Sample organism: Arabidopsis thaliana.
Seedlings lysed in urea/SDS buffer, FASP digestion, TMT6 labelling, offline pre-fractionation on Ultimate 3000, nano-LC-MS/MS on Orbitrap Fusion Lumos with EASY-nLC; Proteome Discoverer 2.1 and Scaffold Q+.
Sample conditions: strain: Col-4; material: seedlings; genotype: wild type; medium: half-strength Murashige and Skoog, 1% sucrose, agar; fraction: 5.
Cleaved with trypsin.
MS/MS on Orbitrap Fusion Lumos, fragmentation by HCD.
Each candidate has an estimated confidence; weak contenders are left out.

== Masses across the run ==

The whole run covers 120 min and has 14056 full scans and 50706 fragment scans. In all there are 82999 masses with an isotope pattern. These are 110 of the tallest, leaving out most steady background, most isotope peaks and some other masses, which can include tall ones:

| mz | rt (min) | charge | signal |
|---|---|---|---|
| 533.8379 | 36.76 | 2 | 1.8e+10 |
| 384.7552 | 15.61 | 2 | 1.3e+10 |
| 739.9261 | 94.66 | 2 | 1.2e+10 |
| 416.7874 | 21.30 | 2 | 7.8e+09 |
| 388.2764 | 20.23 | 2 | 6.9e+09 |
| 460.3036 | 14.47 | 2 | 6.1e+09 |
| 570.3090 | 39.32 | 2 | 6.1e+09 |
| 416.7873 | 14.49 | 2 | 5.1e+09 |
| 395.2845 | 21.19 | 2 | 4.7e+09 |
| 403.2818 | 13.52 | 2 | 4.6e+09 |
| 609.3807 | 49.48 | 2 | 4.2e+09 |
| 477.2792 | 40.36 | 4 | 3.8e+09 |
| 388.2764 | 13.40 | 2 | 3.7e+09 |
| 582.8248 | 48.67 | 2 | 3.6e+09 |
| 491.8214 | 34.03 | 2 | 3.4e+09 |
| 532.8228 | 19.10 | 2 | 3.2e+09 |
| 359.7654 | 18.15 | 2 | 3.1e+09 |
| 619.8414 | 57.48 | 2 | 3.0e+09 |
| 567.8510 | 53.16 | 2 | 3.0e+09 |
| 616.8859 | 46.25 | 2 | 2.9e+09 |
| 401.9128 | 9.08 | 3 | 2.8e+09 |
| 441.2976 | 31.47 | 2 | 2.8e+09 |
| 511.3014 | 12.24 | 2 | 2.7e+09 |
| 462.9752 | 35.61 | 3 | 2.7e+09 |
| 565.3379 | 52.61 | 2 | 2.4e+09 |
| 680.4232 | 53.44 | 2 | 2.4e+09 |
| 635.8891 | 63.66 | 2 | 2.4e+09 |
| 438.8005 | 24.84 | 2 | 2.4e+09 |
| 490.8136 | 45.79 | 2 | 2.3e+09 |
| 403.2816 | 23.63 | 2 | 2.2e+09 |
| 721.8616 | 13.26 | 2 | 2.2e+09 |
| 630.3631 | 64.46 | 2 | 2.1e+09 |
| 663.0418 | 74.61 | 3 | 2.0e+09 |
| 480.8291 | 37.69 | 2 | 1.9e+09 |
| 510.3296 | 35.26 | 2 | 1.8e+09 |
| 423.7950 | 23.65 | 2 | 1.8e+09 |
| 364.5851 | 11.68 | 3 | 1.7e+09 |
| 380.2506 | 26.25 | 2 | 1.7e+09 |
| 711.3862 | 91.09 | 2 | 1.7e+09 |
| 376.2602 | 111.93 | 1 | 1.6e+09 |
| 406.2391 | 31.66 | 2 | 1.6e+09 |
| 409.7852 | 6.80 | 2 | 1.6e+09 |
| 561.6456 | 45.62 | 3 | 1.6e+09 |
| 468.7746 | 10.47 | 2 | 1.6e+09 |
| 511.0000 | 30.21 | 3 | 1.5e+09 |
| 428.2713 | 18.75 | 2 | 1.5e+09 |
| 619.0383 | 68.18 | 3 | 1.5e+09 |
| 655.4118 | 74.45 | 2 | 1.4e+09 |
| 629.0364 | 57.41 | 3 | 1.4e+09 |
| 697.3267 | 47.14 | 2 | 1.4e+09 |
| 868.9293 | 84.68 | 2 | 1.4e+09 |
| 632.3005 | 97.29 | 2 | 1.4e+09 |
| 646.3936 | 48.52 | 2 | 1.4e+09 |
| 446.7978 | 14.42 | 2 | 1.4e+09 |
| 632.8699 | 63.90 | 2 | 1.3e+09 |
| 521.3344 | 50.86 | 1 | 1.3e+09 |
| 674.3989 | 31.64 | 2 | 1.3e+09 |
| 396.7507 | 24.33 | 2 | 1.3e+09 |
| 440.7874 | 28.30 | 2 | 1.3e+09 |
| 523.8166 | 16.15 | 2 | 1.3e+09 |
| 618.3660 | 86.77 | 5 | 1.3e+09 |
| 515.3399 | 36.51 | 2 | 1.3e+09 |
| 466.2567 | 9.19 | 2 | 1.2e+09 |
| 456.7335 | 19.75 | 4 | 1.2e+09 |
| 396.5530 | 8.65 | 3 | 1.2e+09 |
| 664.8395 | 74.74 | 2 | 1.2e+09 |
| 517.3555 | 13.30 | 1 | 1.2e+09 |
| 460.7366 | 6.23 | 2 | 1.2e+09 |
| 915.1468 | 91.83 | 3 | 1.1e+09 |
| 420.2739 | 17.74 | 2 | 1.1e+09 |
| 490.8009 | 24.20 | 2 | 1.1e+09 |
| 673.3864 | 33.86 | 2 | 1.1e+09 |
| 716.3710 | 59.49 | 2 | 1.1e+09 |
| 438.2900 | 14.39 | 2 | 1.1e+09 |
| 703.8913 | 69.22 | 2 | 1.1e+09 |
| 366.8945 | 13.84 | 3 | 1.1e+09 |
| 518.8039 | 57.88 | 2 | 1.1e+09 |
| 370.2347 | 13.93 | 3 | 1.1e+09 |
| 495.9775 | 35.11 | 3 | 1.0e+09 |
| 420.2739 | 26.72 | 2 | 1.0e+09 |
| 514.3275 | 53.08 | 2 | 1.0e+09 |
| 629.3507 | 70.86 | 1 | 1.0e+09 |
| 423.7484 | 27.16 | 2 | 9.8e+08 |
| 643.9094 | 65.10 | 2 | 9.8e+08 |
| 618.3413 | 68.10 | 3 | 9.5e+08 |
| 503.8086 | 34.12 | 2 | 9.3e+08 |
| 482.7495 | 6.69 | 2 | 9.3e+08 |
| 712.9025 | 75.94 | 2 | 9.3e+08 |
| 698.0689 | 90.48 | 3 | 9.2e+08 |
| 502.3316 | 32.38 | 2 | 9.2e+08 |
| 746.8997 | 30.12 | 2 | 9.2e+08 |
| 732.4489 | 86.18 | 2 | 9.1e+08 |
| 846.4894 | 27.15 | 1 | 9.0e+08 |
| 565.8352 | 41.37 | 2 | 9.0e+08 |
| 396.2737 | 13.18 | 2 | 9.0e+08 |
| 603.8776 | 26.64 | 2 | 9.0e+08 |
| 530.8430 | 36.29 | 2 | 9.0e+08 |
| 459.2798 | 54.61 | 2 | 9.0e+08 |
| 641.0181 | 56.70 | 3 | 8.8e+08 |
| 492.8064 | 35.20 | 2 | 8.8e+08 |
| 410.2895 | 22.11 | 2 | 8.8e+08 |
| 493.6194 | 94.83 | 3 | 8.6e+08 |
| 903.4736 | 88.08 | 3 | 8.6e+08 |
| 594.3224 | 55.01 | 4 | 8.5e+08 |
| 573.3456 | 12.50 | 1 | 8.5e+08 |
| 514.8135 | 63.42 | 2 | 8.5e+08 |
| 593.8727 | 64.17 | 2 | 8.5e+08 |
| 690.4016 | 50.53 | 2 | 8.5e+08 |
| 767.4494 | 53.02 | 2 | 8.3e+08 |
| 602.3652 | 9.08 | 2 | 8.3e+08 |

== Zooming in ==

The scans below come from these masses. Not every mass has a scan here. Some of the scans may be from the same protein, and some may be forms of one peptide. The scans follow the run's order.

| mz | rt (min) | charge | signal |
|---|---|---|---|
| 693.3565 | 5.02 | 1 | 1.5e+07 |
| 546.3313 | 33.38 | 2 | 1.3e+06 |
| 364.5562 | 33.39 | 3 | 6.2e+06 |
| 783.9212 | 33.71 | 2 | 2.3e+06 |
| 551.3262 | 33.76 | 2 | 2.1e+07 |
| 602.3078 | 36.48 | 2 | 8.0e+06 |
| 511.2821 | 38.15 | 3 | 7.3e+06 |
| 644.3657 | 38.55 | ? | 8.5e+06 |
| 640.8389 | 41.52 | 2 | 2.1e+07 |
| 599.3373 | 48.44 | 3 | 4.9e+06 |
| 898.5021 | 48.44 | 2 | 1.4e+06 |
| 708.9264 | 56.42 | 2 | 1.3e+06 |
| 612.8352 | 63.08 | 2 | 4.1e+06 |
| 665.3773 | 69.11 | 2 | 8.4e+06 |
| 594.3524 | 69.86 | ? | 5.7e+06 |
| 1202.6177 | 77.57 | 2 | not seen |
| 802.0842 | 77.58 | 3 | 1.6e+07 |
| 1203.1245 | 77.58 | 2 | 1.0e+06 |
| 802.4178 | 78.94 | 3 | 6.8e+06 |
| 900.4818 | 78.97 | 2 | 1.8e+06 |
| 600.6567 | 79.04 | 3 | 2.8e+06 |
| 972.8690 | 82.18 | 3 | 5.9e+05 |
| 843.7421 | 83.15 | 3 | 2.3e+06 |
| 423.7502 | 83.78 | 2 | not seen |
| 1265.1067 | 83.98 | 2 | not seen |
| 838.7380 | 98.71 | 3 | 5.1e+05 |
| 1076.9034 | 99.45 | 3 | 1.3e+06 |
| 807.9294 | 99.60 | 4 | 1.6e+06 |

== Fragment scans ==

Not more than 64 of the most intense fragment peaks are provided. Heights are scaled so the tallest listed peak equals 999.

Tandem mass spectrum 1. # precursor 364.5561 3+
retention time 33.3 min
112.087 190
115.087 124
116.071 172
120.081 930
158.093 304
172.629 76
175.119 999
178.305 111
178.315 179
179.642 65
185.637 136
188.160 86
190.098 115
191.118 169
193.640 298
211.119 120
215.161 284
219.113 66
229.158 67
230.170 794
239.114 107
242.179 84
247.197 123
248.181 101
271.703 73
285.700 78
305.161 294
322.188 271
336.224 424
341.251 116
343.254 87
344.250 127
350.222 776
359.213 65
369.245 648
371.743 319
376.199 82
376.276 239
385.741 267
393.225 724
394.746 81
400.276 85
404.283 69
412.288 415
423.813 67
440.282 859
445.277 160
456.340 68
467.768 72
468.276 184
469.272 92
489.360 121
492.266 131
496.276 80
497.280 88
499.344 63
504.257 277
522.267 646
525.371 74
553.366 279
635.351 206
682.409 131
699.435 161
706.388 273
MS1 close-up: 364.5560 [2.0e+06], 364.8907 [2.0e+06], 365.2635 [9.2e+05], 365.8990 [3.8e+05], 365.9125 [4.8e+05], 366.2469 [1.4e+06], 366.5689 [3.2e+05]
What each peak is: 175.119 y1 +R; 322.188 y2 +F; 393.225 y3 +A; 522.267 y4 +E; 635.351 y5 +L; 706.388 y6 +A; 193.640 b1(2+) +[+229.1629]-R; 229.158 b2(2+) +A; 285.700 b3(2+) +L; 699.435 b4 +E; 350.222 b4(2+); 385.741 b5(2+) +A; 158.093 y1-NH3; 305.161 y2-NH3; 376.199 y3-NH3; 504.257 y4-H2O; 440.282 b2-NH3; 553.366 b3-NH3; 682.409 b4-NH3; 191.118 int AF-CO; 219.113 int AF; 112.087 immonium R-NH3; 120.081 immonium F; 230.170 cleaved tag
Proposed peptides:
* [+229.1629]-RALEAFR [very high]
From: Serine hydroxymethyltransferase 1, mitochondrial (SHM1, Q9SZJ5)

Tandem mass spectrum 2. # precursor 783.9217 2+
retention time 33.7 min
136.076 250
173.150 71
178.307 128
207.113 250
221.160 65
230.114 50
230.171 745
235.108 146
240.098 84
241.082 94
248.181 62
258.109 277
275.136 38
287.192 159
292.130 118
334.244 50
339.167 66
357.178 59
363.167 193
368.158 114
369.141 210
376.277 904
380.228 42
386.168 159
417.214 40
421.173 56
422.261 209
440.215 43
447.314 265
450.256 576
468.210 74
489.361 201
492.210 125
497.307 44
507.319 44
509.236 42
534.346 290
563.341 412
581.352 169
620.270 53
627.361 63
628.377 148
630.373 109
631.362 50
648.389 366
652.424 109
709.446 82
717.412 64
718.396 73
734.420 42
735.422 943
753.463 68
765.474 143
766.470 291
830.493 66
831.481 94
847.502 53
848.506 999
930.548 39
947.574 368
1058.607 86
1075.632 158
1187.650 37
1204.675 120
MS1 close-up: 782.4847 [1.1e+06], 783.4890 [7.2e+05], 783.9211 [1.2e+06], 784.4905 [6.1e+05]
What each peak is: 376.277 y1 +K[+229.1629]; 447.314 y2 +A; 534.346 y3 +S; 648.389 y4 +N; 735.422 y5 +S; 848.506 y6 +L; 947.574 y7 +V; 1075.632 y8 +Q; 1204.675 y9 +E; 235.108 b2 +AY; 363.167 b3 +Q; 492.210 b4 +E; 620.270 b5 +Q; 630.373 y4-H2O; 631.362 y4-NH3; 717.412 y5-H2O; 718.396 y5-NH3; 830.493 y6-H2O; 831.481 y6-NH3; 930.548 y7-NH3; 1058.607 y8-NH3; 1187.650 y9-NH3; 207.113 a2; 230.114 int QE-CO; 240.098 int QE-H2O; 258.109 int QE; 292.130 int YQ; 339.167 int EQV-H2O; 357.178 int EQV; 368.158 int QEQ-H2O; 386.168 int QEQ; 421.173 int YQE; 136.076 immonium Y; 230.171 cleaved tag
Proposed peptides:
* AYQEQVLSNSAK[+229.1629] [very high]
From: Serine hydroxymethyltransferase 1, mitochondrial (SHM1, Q9SZJ5)

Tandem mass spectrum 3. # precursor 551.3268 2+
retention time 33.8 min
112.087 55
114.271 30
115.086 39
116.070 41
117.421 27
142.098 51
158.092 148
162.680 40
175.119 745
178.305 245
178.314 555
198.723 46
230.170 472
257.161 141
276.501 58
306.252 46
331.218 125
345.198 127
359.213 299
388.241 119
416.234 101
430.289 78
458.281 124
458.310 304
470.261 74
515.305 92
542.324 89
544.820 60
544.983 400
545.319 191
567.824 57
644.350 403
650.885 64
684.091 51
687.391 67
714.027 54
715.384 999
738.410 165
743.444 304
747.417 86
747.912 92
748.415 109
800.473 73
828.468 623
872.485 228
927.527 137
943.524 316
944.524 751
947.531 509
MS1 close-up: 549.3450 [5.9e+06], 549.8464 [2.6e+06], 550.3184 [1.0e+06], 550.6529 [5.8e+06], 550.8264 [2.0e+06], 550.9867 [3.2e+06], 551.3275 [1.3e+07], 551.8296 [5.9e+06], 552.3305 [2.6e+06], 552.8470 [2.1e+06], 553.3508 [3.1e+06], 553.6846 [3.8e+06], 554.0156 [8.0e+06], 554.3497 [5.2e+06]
What each peak is: 175.119 y1 +R; 458.310 y4 +AIV; 743.444 y7 +VGE; 359.213 b1 +[+229.1629]-E; 458.281 b2 +V; 515.305 b3 +G; 644.350 b4 +E; 715.384 b5 +A; 828.468 b6 +I; 158.092 y1-NH3; 257.161 y2-NH3; 331.218 a1; 430.289 a2; 687.391 a5; 800.473 a6; 542.324 prec-H2O(2+); 112.087 immonium R-NH3; 230.170 cleaved tag
Proposed peptides:
* [+229.1629]-EVGEAIVR [very high]
From: PsbP domain-containing protein 7, chloroplastic (PPD7, F4J7A7)

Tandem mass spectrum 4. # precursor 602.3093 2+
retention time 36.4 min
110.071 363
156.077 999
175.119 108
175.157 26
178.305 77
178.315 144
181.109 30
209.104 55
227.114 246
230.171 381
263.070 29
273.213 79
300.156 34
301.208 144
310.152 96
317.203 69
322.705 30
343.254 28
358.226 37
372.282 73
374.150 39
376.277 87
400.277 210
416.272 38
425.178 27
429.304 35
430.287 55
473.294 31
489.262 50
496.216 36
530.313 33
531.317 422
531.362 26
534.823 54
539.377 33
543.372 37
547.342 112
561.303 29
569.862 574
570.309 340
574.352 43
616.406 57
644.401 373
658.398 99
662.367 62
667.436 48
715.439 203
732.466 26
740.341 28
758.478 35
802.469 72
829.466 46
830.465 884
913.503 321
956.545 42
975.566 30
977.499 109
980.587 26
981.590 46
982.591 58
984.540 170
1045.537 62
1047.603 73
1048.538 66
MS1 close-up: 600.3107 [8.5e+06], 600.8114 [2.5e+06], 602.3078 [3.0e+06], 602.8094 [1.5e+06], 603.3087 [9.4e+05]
What each peak is: 156.077 y1 +H; 227.114 y2 +A; 374.150 y3 +M[+15.9949]; 301.208 b1 +[+229.1629]-A; 400.277 b2 +V; 531.317 b3 +M; 644.401 b4 +L; 715.439 b5 +A; 830.465 b6 +D; 977.499 b7 +M[+15.9949]; 1048.538 b8 +A; 209.104 y2-H2O; 310.152 y3-CH4SO; 425.178 y4-CH4SO; 496.216 y5-CH4SO; 740.341 y7-CH4SO; 913.503 b7-CH4SO; 984.540 b8-CH4SO; 273.213 a1; 372.282 a2; 616.406 a4; 802.469 a6; 570.309 prec-CH4SO(2+); 263.070 int DM[+15.9949]; 300.156 int LAD; 110.071 immonium H; 230.171 cleaved tag
Proposed peptides:
* [+229.1629]-AVMLADM[+15.9949]AH [very high]
From: Serine hydroxymethyltransferase 1, mitochondrial (SHM1, Q9SZJ5) (or a close relative)

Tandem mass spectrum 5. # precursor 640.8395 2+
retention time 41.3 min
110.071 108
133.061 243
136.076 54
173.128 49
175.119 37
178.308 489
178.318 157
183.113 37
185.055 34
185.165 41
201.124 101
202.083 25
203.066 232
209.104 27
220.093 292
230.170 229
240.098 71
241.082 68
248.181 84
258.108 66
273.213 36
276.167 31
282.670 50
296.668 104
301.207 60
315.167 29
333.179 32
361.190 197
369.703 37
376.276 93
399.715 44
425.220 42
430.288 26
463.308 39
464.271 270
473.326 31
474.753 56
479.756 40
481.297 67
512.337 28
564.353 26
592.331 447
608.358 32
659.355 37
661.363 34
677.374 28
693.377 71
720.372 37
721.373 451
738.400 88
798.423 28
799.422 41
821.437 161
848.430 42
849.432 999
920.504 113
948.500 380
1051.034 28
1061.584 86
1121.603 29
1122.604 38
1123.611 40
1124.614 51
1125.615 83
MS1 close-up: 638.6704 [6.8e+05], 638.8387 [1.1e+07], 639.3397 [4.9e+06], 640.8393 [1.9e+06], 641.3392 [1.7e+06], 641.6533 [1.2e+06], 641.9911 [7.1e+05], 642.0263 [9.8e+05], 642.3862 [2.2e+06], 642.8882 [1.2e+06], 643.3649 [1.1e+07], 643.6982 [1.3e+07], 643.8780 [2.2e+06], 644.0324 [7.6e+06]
What each peak is: 133.061 y1 +N; 220.093 y2 +S; 333.179 y3 +L; 301.207 b1 +[+229.1629]-A; 464.271 b2 +Y; 592.331 b3 +Q; 721.373 b4 +E; 849.432 b5 +Q; 948.500 b6 +V; 1061.584 b7 +L; 202.083 y2-H2O; 203.066 y2-NH3; 315.167 y3-H2O; 273.213 a1; 693.377 a4; 821.437 a5; 920.504 a6; 173.128 int LS-CO; 183.113 int LS-H2O; 201.124 int LS; 240.098 int QE-H2O; 258.108 int QE; 136.076 immonium Y; 230.170 cleaved tag
Proposed peptides:
* [+229.1629]-AYQEQVLSN [very high]
From: Serine hydroxymethyltransferase 1, mitochondrial (SHM1, Q9SZJ5)

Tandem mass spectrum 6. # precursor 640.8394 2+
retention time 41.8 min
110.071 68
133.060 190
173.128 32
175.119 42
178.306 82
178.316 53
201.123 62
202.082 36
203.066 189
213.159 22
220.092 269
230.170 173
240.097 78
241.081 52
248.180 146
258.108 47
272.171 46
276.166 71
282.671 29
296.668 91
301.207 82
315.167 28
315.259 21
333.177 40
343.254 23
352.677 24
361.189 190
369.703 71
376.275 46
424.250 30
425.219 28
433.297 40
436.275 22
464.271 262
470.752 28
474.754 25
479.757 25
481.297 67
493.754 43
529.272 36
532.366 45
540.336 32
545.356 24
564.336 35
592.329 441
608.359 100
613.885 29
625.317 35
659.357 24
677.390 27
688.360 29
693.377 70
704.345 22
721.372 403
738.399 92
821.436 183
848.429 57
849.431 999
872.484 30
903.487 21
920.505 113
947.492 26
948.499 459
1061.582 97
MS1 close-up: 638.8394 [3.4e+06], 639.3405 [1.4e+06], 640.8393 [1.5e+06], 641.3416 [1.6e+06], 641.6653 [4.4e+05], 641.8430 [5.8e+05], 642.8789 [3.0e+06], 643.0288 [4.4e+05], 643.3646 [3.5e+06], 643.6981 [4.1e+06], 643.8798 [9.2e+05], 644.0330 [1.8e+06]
Same precursor as scan 5. Shared peaks include scan 5's b3, b4, b5, b6, b7, y1, y2 and y3.
What each peak is: 133.060 y1 +N; 220.092 y2 +S; 333.177 y3 +L; 301.207 b1 +[+229.1629]-A; 464.271 b2 +Y; 592.329 b3 +Q; 721.372 b4 +E; 849.431 b5 +Q; 948.499 b6 +V; 1061.582 b7 +L; 202.082 y2-H2O; 203.066 y2-NH3; 315.167 y3-H2O; 704.345 b4-NH3; 436.275 a2; 564.336 a3; 693.377 a4; 821.436 a5; 920.505 a6; 173.128 int LS-CO; 201.123 int LS; 213.159 int VL; 240.097 int QE-H2O; 258.108 int QE; 230.170 cleaved tag
Proposed peptides:
* [+229.1629]-AYQEQVLSN [very high]
From: Serine hydroxymethyltransferase 1, mitochondrial (SHM1, Q9SZJ5)

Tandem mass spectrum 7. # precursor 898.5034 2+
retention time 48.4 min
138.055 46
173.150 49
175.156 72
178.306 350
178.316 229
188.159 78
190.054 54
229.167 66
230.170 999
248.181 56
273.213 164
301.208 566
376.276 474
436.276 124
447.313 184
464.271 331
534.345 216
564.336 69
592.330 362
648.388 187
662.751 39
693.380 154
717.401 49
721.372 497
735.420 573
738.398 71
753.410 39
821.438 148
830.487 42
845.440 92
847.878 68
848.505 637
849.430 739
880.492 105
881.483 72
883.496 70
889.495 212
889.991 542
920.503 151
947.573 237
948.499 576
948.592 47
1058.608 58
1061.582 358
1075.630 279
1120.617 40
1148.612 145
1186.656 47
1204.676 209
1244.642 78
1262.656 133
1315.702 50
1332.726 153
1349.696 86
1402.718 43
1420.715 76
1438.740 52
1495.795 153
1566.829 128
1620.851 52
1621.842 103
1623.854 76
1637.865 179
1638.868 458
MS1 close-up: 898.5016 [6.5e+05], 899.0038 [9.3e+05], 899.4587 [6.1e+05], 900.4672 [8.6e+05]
Against scan 2, the neutral mass is about 229.16 Da heavier. Recurring here: scan 2's y2, y3, y4, y5, y6, y7, y8 and y9. Moved by the same mass: scan 2's b2 to 464.271, b3 to 592.330, b4 to 721.372, b5 to 849.430.
What each peak is: 376.276 y1 +K[+229.1629]; 447.313 y2 +A; 534.345 y3 +S; 648.388 y4 +N; 735.420 y5 +S; 848.505 y6 +L; 947.573 y7 +V; 1075.630 y8 +Q; 1204.676 y9 +E; 1332.726 y10 +Q; 1495.795 y11 +Y; 301.208 b1 +[+229.1629]-A; 464.271 b2 +Y; 592.330 b3 +Q; 721.372 b4 +E; 849.430 b5 +Q; 948.499 b6 +V; 1061.582 b7 +L; 1148.612 b8 +S; 1262.656 b9 +N; 1349.696 b10 +S; 1420.715 b11 +A; 830.487 y6-H2O; 1058.608 y8-NH3; 1186.656 y9-H2O; 1315.702 y10-NH3; 1244.642 b9-H2O; 1402.718 b11-H2O; 273.213 a1; 436.276 a2; 564.336 a3; 693.380 a4; 821.438 a5; 920.503 a6; 1120.617 a8; 889.495 prec-H2O(2+); 889.991 prec-NH3(2+); 230.170 cleaved tag
Proposed peptides:
* [+229.1629]-AYQEQVLSNSAK[+229.1629] [very high]
From: Serine hydroxymethyltransferase 1, mitochondrial (SHM1, Q9SZJ5)

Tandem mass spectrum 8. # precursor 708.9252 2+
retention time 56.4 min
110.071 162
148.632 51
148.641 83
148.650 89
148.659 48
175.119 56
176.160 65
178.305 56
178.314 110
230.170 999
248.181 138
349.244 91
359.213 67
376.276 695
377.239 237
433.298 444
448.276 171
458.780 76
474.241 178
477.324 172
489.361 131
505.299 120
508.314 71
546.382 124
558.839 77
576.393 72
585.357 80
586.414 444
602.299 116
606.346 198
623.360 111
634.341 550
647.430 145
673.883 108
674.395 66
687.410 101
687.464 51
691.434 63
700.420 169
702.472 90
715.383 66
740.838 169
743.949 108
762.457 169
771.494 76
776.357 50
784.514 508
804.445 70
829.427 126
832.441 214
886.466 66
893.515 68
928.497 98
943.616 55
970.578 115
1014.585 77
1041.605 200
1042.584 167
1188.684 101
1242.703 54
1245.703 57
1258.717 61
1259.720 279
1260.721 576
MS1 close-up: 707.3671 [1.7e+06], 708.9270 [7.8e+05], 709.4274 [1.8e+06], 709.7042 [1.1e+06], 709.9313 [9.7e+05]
What each peak is: 376.276 y1 +K[+229.1629]; 489.361 y2 +L; 702.472 y4 +NV; 943.616 y6 +QI; 359.213 b1 +[+229.1629]-E; 474.241 b2 +D; 602.299 b3 +Q; 715.383 b4 +I; 829.427 b5 +N; 928.497 b6 +V; 700.420 prec-NH3(2+); 230.170 cleaved tag
Proposed peptides:
* [+229.1629]-EDQINVLK[+229.1629] [very high]
From: Interactor of constitutive active ROPs 4 (ICR4, Q9M9F9)
Likely co-fragmented peptide: [+229.1629]-FAGEPTPIK[+229.1629] [z=2] - 448.276 b2; 505.299 b3; 586.414 y3; 634.341 b4; 687.464 y4; 784.514 y5; 832.441 b6; 970.578 y7; 1042.584 b8

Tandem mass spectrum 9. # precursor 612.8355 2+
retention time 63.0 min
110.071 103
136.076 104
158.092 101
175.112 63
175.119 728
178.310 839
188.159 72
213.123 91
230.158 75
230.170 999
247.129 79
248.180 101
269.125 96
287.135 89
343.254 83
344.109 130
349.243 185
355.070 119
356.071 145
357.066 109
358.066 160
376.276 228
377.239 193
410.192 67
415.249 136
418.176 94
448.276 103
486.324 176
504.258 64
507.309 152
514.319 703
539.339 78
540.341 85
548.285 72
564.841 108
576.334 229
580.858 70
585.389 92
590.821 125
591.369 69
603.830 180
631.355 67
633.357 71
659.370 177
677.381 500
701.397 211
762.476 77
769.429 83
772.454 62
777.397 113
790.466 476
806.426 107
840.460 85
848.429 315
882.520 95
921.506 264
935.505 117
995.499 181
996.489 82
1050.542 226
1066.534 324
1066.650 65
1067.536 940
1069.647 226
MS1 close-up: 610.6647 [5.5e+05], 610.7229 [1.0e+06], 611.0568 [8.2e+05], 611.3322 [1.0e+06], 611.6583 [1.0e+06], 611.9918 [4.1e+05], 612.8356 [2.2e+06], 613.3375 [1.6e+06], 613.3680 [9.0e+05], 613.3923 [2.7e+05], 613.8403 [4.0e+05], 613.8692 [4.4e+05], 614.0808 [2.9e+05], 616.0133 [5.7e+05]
What each peak is: 175.119 y1 +R; 548.285 y4 +LME; 777.397 y6 +QT; 848.429 y7 +A; 377.239 b1 +[+229.1629]-F; 448.276 b2 +A; 576.334 b3 +Q; 677.381 b4 +T; 790.466 b5 +L; 921.506 b6 +M; 1050.542 b7 +E; 158.092 y1-NH3; 287.135 y2-NH3; 418.176 y3-NH3; 659.370 b4-H2O; 772.454 b5-H2O; 349.243 a1; 762.476 a5; 603.830 prec-H2O(2+); 230.170 cleaved tag
Proposed peptides:
* [+229.1629]-FAQTLMER [very high]
From: Serine hydroxymethyltransferase 1, mitochondrial (SHM1, Q9SZJ5)

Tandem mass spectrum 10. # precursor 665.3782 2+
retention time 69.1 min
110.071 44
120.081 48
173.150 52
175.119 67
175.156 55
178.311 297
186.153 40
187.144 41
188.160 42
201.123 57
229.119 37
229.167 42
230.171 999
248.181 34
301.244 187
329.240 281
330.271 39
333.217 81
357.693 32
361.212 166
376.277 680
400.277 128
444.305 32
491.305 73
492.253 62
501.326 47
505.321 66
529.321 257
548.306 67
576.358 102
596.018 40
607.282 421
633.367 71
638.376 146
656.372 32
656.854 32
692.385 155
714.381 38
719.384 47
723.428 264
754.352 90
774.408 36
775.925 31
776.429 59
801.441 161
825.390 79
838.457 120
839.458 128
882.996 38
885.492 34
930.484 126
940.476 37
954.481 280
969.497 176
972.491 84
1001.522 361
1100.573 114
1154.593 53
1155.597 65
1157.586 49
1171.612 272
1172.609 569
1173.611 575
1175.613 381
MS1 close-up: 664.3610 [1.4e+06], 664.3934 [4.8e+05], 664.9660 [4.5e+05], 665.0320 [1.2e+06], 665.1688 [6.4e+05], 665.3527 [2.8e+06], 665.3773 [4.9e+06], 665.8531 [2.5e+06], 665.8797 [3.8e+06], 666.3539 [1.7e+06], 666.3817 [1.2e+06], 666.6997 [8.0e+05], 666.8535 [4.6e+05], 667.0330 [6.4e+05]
What each peak is: 376.277 y1 +K[+229.1629]; 491.305 y2 +D; 638.376 y3 +F; 801.441 y4 +Y; 930.484 y5 +E; 1001.522 y6 +A; 329.240 b1 +[+229.1629]-V; 400.277 b2 +A; 529.321 b3 +E; 692.385 b4 +Y; 839.458 b5 +F; 954.481 b6 +D; 492.253 y6-H2O(2+); 301.244 a1; 501.326 a3; 656.372 prec-H2O(2+); 120.081 immonium F; 230.171 cleaved tag
Proposed peptides:
* [+229.1629]-VAEYFDK[+229.1629] [very high]
From: Serine hydroxymethyltransferase 1, mitochondrial (SHM1, Q9SZJ5)
Likely co-fragmented peptide: [+229.1629]-MMDFAEK[+229.1629] [z=2] - 505.321 y2; 576.358 y3; 607.282 b3; 723.428 y4; 754.352 b4; 825.390 b5; 838.457 y5; 969.497 y6

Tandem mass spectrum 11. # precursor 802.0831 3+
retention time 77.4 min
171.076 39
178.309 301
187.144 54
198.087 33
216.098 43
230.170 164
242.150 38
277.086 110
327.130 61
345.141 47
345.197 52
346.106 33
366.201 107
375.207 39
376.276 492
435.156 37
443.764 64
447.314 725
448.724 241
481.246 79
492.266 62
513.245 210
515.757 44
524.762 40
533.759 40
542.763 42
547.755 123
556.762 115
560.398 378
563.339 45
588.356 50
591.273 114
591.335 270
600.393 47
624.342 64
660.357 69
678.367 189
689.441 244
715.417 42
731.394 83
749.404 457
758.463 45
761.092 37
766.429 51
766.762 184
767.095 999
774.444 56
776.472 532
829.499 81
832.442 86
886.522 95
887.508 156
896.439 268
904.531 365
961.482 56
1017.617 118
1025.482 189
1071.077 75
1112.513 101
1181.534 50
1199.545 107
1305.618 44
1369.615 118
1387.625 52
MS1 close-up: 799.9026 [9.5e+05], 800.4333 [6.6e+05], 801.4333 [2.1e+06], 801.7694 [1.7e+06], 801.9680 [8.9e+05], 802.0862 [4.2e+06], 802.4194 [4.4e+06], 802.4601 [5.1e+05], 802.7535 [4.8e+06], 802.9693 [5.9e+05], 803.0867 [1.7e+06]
What each peak is: 376.276 y1 +K[+229.1629]; 447.314 y2 +A; 560.398 y3 +I; 689.441 y4 +E; 776.472 y5 +S; 904.531 y6 +Q; 1017.617 y7 +I; 345.197 b1 +[+229.1629]-D; 492.266 b2 +F; 591.335 b3 +V; 678.367 b4 +S; 749.404 b5 +A; 896.439 b6 +M[+15.9949]; 1025.482 b7 +E; 1112.513 b8 +S; 1199.545 b9 +S; 1387.625 b11 +ST; 758.463 y5-H2O; 886.522 y6-H2O; 887.508 y6-NH3; 443.764 y6-H2O(2+); 660.357 b4-H2O; 731.394 b5-H2O; 832.442 b6-CH4SO; 961.482 b7-CH4SO; 1181.534 b9-H2O; 1369.615 b11-H2O; 563.339 a3; 198.087 int QS-H2O; 216.098 int QS; 242.150 int IQ; 277.086 int M[+15.9949]E; 327.130 int QSE-H2O; 345.141 int QSE; 435.156 int SAM[+15.9949]E; 230.170 cleaved tag
Proposed peptides:
* [+229.1629]-DFVSAM[+15.9949]ESSSTIQSEIAK[+229.1629] [very high]
From: Serine hydroxymethyltransferase 1, mitochondrial (SHM1, Q9SZJ5)

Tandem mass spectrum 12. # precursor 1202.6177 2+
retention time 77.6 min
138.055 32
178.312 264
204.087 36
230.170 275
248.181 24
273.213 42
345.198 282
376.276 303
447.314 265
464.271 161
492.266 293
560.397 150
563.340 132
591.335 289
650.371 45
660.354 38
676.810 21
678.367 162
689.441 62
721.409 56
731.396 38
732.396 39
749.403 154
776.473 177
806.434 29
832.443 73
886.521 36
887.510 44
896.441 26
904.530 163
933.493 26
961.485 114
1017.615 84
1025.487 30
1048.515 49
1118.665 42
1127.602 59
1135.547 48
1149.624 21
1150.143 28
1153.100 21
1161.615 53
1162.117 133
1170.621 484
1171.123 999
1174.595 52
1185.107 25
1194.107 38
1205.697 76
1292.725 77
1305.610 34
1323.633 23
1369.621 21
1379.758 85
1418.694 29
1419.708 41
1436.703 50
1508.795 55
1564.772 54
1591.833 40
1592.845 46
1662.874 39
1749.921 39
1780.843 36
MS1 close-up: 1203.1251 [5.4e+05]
The same neutral mass as scan 11, in a different charge state and at about the same time. Recurring here: scan 11's b7, y1, y2, y3, y4, y5, y6 and y7.
What each peak is: 376.276 y1 +K[+229.1629]; 447.314 y2 +A; 560.397 y3 +I; 689.441 y4 +E; 776.473 y5 +S; 904.530 y6 +Q; 1017.615 y7 +I; 1118.665 y8 +T; 1205.697 y9 +S; 1292.725 y10 +S; 1379.758 y11 +S; 1508.795 y12 +E; 345.198 b1 +[+229.1629]-D; 492.266 b2 +F; 591.335 b3 +V; 678.367 b4 +S; 749.403 b5 +A; 896.441 b6 +M[+15.9949]; 1025.487 b7 +E; 886.521 y6-H2O; 887.510 y6-NH3; 1591.833 y13-CH4SO; 1662.874 y14-CH4SO; 660.354 b4-H2O; 731.396 b5-H2O; 832.443 b6-CH4SO; 961.485 b7-CH4SO; 1048.515 b8-CH4SO; 1135.547 b9-CH4SO; 1323.633 b11-CH4SO; 1369.621 b11-H2O; 1564.772 b13-CH4SO; 1780.843 b15-CH4SO; 464.271 a2; 563.340 a3; 650.371 a4; 721.409 a5; 1170.621 prec-CH4SO(2+); 1194.107 prec-NH3(2+); 230.170 cleaved tag; 1171.123 prec-CH4SO(2+) M+1; 1592.845 y13-CH4SO M+1
Proposed peptides:
* [+229.1629]-DFVSAM[+15.9949]ESSSTIQSEIAK[+229.1629] [very high]
From: Serine hydroxymethyltransferase 1, mitochondrial (SHM1, Q9SZJ5)

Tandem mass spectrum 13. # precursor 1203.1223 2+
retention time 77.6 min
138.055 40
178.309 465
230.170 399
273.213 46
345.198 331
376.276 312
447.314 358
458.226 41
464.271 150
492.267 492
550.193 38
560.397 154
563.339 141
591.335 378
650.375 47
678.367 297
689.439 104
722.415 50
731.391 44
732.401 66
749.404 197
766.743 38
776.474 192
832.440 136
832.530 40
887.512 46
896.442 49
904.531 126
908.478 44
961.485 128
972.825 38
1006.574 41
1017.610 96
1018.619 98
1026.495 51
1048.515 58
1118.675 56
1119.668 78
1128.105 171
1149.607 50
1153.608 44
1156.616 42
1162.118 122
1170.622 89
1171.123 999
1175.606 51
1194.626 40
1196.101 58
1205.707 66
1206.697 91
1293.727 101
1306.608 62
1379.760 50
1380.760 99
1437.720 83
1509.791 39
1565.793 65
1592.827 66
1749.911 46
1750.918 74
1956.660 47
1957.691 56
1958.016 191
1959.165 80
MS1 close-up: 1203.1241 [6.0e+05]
What each peak is: 376.276 y1 +K[+229.1629]; 447.314 y2 +A; 560.397 y3 +I; 689.439 y4 +E; 776.474 y5 +S; 904.531 y6 +Q; 1017.610 y7 +I; 1379.760 y11; 345.198 b1 +[+229.1629]-D; 492.267 b2 +F; 591.335 b3 +V; 678.367 b4 +S; 749.404 b5 +A; 896.442 b6 +M[+15.9949]; 887.512 y6-NH3; 1749.911 y15-CH4SO; 731.391 b5-H2O; 832.440 b6-CH4SO; 961.485 b7-CH4SO; 1048.515 b8-CH4SO; 464.271 a2; 563.339 a3; 650.375 a4; 1170.622 prec-CH4SO(2+); 458.226 int IQSE; 230.170 cleaved tag; 732.401 b5-H2O M+1; 1018.619 y7 M+1; 1171.123 prec-CH4SO(2+) M+1; 1380.760 y11 M+1; 1750.918 y15-CH4SO M+1
Proposed peptides:
* [+229.1629]-DFVSAM[+15.9949]ESSSTIQSEIAK[+229.1629] via the M+1 peak [very high]
From: Serine hydroxymethyltransferase 1, mitochondrial (SHM1, Q9SZJ5)

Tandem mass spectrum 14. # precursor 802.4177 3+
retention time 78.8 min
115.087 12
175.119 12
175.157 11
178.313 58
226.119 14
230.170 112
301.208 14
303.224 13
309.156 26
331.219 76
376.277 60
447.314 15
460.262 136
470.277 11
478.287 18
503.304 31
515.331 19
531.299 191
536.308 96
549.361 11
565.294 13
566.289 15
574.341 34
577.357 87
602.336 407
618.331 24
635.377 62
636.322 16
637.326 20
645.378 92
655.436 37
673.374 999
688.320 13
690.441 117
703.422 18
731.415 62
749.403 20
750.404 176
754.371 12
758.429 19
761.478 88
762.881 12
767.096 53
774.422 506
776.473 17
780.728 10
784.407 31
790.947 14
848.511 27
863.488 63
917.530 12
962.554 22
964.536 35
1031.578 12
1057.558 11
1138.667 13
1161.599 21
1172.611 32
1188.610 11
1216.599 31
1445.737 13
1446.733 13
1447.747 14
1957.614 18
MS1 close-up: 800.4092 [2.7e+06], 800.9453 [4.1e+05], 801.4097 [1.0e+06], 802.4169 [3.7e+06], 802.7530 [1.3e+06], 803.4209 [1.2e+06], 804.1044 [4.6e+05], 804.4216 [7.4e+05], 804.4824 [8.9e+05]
What each peak is: 376.277 y1 +K[+229.1629]; 447.314 y2 +A; 776.473 y5 +SEI; 749.403 b5; 230.170 cleaved tag; 750.404 b5 M+1
Proposed peptides:
* [+229.1629]-DFVSAM[+15.9949]ESSSTIQSEIAK[+229.1629] via the M+1 peak [low]
From: Serine hydroxymethyltransferase 1, mitochondrial (SHM1, Q9SZJ5), if the peptide is right

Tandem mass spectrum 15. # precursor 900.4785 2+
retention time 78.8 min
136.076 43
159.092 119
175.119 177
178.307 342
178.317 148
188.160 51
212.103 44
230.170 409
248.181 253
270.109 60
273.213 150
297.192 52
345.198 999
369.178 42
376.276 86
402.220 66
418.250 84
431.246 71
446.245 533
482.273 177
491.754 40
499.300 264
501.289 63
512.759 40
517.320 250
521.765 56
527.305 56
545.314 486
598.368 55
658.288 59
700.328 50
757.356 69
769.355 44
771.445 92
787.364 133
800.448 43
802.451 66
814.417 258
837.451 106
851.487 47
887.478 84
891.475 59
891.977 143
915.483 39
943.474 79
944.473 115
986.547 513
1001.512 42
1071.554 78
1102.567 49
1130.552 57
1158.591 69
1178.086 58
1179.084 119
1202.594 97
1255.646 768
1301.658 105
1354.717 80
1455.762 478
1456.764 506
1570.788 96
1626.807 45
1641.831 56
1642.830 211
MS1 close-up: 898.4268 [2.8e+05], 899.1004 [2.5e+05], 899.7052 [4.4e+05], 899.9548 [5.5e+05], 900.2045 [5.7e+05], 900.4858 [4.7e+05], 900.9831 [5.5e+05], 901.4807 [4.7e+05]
What each peak is: 175.119 y1 +R; 499.300 y5; 598.368 y6 +V; 800.448 y8 +AM; 887.478 y9 +S; 986.547 y10 +V; 1158.591 y12 +GD; 1255.646 y13 +P; 1354.717 y14 +V; 345.198 b1 +[+229.1629]-N[+0.9840]; 446.245 b2 +T; 545.314 b3 +V; 814.417 b6 +PGD; 1071.554 b9 +VSA; 1202.594 b10 +M; 1301.658 b11 +V; 482.273 y5-NH3; 527.305 b3-H2O; 418.250 a2; 517.320 a3; 891.475 prec-H2O(2+); 212.103 int PGG; 270.109 int PGD; 369.178 int VPGD; 230.170 cleaved tag
Proposed peptides:
* [+229.1629]-N[+0.9840]TVPGDVSAMVPGGIR [very high]
From: Serine hydroxymethyltransferase 1, mitochondrial (SHM1, Q9SZJ5) (or a close relative)

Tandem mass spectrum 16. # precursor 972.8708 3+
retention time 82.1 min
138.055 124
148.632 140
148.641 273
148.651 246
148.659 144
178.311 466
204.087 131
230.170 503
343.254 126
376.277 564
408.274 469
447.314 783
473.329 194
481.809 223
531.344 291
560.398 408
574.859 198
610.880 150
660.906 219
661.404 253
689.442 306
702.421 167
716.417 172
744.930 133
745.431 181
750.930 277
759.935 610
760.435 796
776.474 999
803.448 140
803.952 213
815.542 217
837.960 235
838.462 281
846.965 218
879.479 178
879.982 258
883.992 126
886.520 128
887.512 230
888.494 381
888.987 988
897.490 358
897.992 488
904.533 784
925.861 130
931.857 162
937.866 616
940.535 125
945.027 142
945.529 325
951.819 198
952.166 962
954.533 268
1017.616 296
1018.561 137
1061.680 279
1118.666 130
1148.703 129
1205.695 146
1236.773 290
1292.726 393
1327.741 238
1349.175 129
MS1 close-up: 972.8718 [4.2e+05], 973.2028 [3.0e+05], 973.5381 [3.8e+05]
What each peak is: 376.277 y1 +K[+229.1629]; 343.254 b1 +[+229.1629]-L; 815.542 b3 +K[+229.1629]D; 408.274 b3(2+); 481.809 b4(2+) +F; 1061.680 b5 +V; 531.344 b5(2+); 1148.703 b6 +S; 574.859 b6(2+); 230.170 cleaved tag
Proposed peptides:
* [+229.1629]-LK[+229.1629]DFVSAMESSSTIQSEIEK[+229.1629] [low]
From: a variant or close relative of Serine hydroxymethyltransferase 1, mitochondrial (SHM1, Q9SZJ5), if the peptide is right

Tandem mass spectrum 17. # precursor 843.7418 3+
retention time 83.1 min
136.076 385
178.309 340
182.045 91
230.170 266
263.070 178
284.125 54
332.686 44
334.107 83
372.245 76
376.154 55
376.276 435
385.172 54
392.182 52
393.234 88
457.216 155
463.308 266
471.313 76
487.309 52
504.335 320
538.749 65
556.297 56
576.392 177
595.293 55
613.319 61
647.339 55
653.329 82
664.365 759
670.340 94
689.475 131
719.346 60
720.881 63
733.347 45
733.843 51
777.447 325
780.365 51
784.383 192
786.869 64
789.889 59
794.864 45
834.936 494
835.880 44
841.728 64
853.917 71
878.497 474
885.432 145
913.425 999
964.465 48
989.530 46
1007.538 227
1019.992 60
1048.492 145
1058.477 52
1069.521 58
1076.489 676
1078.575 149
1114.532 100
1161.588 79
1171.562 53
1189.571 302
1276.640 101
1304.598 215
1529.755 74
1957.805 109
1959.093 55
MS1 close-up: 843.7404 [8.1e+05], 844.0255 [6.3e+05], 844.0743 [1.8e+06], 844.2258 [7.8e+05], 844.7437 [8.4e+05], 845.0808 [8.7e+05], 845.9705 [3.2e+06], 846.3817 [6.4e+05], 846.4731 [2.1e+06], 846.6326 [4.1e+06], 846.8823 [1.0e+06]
What each peak is: 376.276 y1 +K[+229.1629]; 504.335 y2 +Q; 664.365 y3 +C[+57.0215]; 332.686 y3(2+); 777.447 y4 +L; 878.497 y5 +T; 1007.538 y6 +E; 1078.575 y7 +A; 393.234 b1 +[+229.1629]-Y; 556.297 b2 +Y; 613.319 b3 +G; 670.340 b4 +G; 784.383 b5 +N; 913.425 b6 +E; 1076.489 b7 +Y; 1189.571 b8 +I; 1304.598 b9 +D; 487.309 y2-NH3; 647.339 y3-NH3; 989.530 y6-H2O; 1276.640 y9-CH4SO; 1058.477 b7-H2O; 1171.562 b8-H2O; 885.432 a6; 1048.492 a7; 263.070 int DM[+15.9949]; 334.107 int DM[+15.9949]A; 376.154 int IDM[+15.9949]; 392.182 int YID; 136.076 immonium Y; 230.170 cleaved tag
Proposed peptides:
* [+229.1629]-YYGGNEYIDM[+15.9949]AETLC[+57.0215]QK[+229.1629] [very high]
From: Serine hydroxymethyltransferase 1, mitochondrial (SHM1, Q9SZJ5) (or a close relative)

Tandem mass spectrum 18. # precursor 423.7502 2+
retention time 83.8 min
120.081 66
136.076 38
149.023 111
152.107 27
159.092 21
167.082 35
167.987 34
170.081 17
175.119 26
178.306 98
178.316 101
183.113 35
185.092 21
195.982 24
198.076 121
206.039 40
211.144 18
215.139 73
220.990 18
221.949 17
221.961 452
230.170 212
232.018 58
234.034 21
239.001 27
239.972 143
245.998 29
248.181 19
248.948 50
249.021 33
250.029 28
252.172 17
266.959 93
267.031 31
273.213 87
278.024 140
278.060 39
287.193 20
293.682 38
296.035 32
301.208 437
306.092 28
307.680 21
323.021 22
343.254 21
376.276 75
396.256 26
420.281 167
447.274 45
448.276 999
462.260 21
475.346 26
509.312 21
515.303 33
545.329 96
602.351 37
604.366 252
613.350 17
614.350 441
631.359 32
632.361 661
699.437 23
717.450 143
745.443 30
What each peak is: no ion series assigned
Proposed peptides: not identified

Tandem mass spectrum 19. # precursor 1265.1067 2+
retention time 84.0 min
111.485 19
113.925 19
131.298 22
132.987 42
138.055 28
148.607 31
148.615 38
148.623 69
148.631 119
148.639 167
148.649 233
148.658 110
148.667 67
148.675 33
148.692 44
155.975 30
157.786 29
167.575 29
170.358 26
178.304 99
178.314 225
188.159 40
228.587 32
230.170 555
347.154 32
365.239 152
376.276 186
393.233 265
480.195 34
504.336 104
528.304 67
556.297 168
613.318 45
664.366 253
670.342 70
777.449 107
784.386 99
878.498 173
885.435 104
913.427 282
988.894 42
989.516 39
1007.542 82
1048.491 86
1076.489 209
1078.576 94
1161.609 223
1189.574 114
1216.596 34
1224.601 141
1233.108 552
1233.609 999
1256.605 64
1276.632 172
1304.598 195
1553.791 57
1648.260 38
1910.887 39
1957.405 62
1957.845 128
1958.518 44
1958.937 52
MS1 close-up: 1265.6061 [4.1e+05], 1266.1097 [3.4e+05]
The same neutral mass as scan 17, in a different charge state. Shared peaks include scan 17's b9, y1, y2, y3, y4, y5, y6 and y7.
What each peak is: 376.276 y1 +K[+229.1629]; 504.336 y2 +Q; 664.366 y3 +C[+57.0215]; 777.449 y4 +L; 878.498 y5 +T; 1007.542 y6 +E; 1078.576 y7 +A; 393.233 b1 +[+229.1629]-Y; 556.297 b2 +Y; 613.318 b3 +G; 670.342 b4 +G; 784.386 b5 +N; 913.427 b6 +E; 1076.489 b7 +Y; 1189.574 b8 +I; 1304.598 b9 +D; 1161.609 y8-CH4SO; 365.239 a1; 528.304 a2; 885.435 a6; 1048.491 a7; 1233.108 prec-CH4SO(2+); 1256.605 prec-NH3(2+); 230.170 cleaved tag; 1233.609 prec-CH4SO(2+) M+1
Proposed peptides:
* [+229.1629]-YYGGNEYIDM[+15.9949]AETLC[+57.0215]QK[+229.1629] [very high]
From: Serine hydroxymethyltransferase 1, mitochondrial (SHM1, Q9SZJ5) (or a close relative)

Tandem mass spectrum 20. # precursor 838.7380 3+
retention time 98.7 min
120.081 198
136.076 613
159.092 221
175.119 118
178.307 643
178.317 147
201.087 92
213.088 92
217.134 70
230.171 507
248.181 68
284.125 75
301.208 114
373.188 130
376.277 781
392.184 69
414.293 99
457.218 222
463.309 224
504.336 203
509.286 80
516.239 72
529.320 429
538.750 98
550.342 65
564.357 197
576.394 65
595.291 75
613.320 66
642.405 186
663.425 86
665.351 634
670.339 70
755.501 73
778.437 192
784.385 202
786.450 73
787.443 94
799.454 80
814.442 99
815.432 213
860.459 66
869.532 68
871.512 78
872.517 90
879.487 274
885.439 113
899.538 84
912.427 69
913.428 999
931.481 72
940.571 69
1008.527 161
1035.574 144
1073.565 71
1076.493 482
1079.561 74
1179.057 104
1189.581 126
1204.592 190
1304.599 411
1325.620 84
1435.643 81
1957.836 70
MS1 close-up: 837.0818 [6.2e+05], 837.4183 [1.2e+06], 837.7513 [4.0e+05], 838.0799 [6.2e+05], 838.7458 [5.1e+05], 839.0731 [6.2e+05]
Relative to scan 19, this peptide measures about 15.01 Da lighter. Shared peaks include scan 19's b3, b4, b5, b6, b7, b8, b9 and y1.
What each peak is: 376.277 y1 +K[+229.1629]; 665.351 y3 +C[+57.0215]Q[+0.9840]; 778.437 y4 +L; 879.487 y5 +T; 1008.527 y6 +E; 1079.561 y7 +A; 1325.620 y9 +DM; 613.320 b3 +[+229.1629]-YYG; 670.339 b4 +G; 784.385 b5 +N; 913.428 b6 +E; 1076.493 b7 +Y; 1189.581 b8 +I; 1304.599 b9 +D; 1435.643 b10 +M; 885.439 a6; 201.087 int AE; 392.184 int YID; 136.076 immonium Y; 230.171 cleaved tag
Proposed peptides:
* [+229.1629]-YYGGNEYIDMAETLC[+57.0215]Q[+0.9840]K[+229.1629] [very high]
From: Serine hydroxymethyltransferase 1, mitochondrial (SHM1, Q9SZJ5) (or a close relative)

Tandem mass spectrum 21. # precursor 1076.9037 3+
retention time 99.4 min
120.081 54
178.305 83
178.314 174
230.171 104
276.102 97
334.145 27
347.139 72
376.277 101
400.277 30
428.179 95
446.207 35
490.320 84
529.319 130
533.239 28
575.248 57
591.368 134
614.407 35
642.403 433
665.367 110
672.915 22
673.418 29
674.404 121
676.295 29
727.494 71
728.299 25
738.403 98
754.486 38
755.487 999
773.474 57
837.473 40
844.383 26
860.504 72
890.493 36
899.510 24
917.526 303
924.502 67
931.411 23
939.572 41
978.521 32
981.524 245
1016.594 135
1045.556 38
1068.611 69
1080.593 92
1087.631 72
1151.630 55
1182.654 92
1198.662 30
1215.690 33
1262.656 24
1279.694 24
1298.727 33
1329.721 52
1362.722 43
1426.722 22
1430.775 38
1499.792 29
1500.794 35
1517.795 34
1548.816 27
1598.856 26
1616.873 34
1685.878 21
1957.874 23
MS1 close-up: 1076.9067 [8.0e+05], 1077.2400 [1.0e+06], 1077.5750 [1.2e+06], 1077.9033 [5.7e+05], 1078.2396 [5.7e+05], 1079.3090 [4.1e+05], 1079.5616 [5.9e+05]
What each peak is: 376.277 y1 +K[+229.1629]; 490.320 y2 +N; 591.368 y3 +T; 738.403 y4 +M[+15.9949]; 837.473 y5 +V; 924.502 y6 +S; 981.524 y7 +G; 1080.593 y8 +V; 1151.630 y9 +A; 1279.694 y10 +Q; 1426.722 y11 +M[+15.9949]; 400.277 b2 +[+229.1629]-GL; 529.319 b3 +E; 642.403 b4 +L; 755.487 b5 +I; 939.572 b7 +PS; 1068.611 b8 +E; 1182.654 b9 +N; 1329.721 b10 +F; 1430.775 b11 +T; 1517.795 b12 +S; 1616.873 b13 +V; 674.404 y4-CH4SO; 773.474 y5-CH4SO; 860.504 y6-CH4SO; 917.526 y7-CH4SO; 1016.594 y8-CH4SO; 1087.631 y9-CH4SO; 1215.690 y10-CH4SO; 1262.656 y10-NH3; 1362.722 y11-CH4SO; 1499.792 b12-H2O; 1598.856 b13-H2O; 614.407 a4; 727.494 a5; 276.102 int M[+15.9949]Q; 334.145 int SVM[+15.9949]; 347.139 int M[+15.9949]QA; 428.179 int PSEN; 446.207 int VM[+15.9949]QA; 575.248 int PSENF; 676.295 int PSENFT; 120.081 immonium F; 230.171 cleaved tag; 1500.794 b12-H2O M+1
Proposed peptides:
* [+229.1629]-GLELIPSENFTSVSVM[+15.9949]QAVGSVM[+15.9949]TNK[+229.1629] [very high]
From: Serine hydroxymethyltransferase 1, mitochondrial (SHM1, Q9SZJ5)

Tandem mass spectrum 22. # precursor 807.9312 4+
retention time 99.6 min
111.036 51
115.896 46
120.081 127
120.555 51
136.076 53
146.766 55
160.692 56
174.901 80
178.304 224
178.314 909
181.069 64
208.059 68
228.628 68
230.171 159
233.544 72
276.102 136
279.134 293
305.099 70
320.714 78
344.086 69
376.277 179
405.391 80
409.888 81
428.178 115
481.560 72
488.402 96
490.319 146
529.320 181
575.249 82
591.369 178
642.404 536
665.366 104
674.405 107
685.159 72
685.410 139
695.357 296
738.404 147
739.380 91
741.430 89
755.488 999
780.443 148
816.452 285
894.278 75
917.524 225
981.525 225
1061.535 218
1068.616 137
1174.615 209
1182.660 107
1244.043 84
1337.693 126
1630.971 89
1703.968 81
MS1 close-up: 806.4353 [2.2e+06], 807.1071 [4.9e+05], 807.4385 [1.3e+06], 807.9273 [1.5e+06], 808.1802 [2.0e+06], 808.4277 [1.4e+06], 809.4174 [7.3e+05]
Same neutral mass as scan 21, at another charge and at about the same time. Shared peaks include that scan's b5, b8, b9, y1, y2, y3, y4 and y7.
What each peak is: 376.277 y1 +K[+229.1629]; 490.319 y2 +N; 591.369 y3 +T; 738.404 y4 +M[+15.9949]; 981.525 y7 +GSV; 529.320 b3 +[+229.1629]-GLE; 642.404 b4 +L; 755.488 b5 +I; 1068.616 b8 +PSE; 1182.660 b9 +N; 674.405 y4-CH4SO; 917.524 y7-CH4SO; 428.178 int PSEN; 575.249 int PSENF; 120.081 immonium F; 230.171 cleaved tag
Proposed peptides:
* [+229.1629]-GLELIPSENFTSVSVM[+15.9949]QAVGSVM[+15.9949]TNK[+229.1629] [high]
From: Serine hydroxymethyltransferase 1, mitochondrial (SHM1, Q9SZJ5)

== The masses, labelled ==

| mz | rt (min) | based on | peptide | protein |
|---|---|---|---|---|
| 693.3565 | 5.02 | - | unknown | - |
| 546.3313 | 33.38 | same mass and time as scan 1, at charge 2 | [+229.1629]-RALEAFR | SHM1 |
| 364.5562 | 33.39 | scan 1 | [+229.1629]-RALEAFR | SHM1 |
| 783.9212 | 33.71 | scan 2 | AYQEQVLSNSAK[+229.1629] | SHM1 |
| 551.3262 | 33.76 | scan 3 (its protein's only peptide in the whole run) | [+229.1629]-EVGEAIVR | PPD7 (rests on one peptide) |
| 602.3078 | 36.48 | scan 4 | [+229.1629]-AVMLADM[+15.9949]AH | SHM1 (or a close relative) |
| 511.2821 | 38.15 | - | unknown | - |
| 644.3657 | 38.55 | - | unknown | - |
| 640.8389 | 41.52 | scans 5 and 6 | [+229.1629]-AYQEQVLSN | SHM1 |
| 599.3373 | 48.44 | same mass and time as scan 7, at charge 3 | [+229.1629]-AYQEQVLSNSAK[+229.1629] | SHM1 |
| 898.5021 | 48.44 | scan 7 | [+229.1629]-AYQEQVLSNSAK[+229.1629] | SHM1 |
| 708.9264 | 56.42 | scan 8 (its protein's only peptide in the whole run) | [+229.1629]-EDQINVLK[+229.1629] | ICR4 (rests on one peptide) |
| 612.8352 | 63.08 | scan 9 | [+229.1629]-FAQTLMER | SHM1 |
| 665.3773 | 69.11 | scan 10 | [+229.1629]-VAEYFDK[+229.1629] | SHM1 |
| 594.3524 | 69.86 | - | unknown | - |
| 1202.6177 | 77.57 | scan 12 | [+229.1629]-DFVSAM[+15.9949]ESSSTIQSEIAK[+229.1629] | SHM1 |
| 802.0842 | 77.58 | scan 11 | [+229.1629]-DFVSAM[+15.9949]ESSSTIQSEIAK[+229.1629] | SHM1 |
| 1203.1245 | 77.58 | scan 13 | [+229.1629]-DFVSAM[+15.9949]ESSSTIQSEIAK[+229.1629] via the M+1 peak | SHM1 |
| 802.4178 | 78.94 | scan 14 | [+229.1629]-DFVSAM[+15.9949]ESSSTIQSEIAK[+229.1629] via the M+1 peak (uncertain) | SHM1, if the peptide is right |
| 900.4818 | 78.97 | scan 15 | [+229.1629]-N[+0.9840]TVPGDVSAMVPGGIR | SHM1 (or a close relative) |
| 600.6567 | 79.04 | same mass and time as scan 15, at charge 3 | [+229.1629]-N[+0.9840]TVPGDVSAMVPGGIR | SHM1 (or a close relative) |
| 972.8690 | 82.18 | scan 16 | [+229.1629]-LK[+229.1629]DFVSAMESSSTIQSEIEK[+229.1629] (uncertain) | a variant or close relative of SHM1, if the peptide is right |
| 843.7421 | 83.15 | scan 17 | [+229.1629]-YYGGNEYIDM[+15.9949]AETLC[+57.0215]QK[+229.1629] | SHM1 (or a close relative) |
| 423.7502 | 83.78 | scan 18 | unknown | - |
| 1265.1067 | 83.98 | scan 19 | [+229.1629]-YYGGNEYIDM[+15.9949]AETLC[+57.0215]QK[+229.1629] | SHM1 (or a close relative) |
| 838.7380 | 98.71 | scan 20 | [+229.1629]-YYGGNEYIDMAETLC[+57.0215]Q[+0.9840]K[+229.1629] | SHM1 (or a close relative) |
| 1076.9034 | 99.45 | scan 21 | [+229.1629]-GLELIPSENFTSVSVM[+15.9949]QAVGSVM[+15.9949]TNK[+229.1629] | SHM1 |
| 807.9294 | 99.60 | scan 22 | [+229.1629]-GLELIPSENFTSVSVM[+15.9949]QAVGSVM[+15.9949]TNK[+229.1629] | SHM1 |

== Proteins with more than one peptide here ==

- Scans 1, 2, 4, 5, 6, 7, 9, 10, 11, 12, 13, 15, 17, 19, 20, 21 and 22: 10 peptides of Serine hydroxymethyltransferase 1, mitochondrial (SHM1, Q9SZJ5). These scans cover residues 76-101, 111-134, 252-260, 354-373, 415-430, 449-455 and 474-491 of its 517 residues. 3 of the peptides could also come from a close relative. Scans 14 and 16 may belong here too.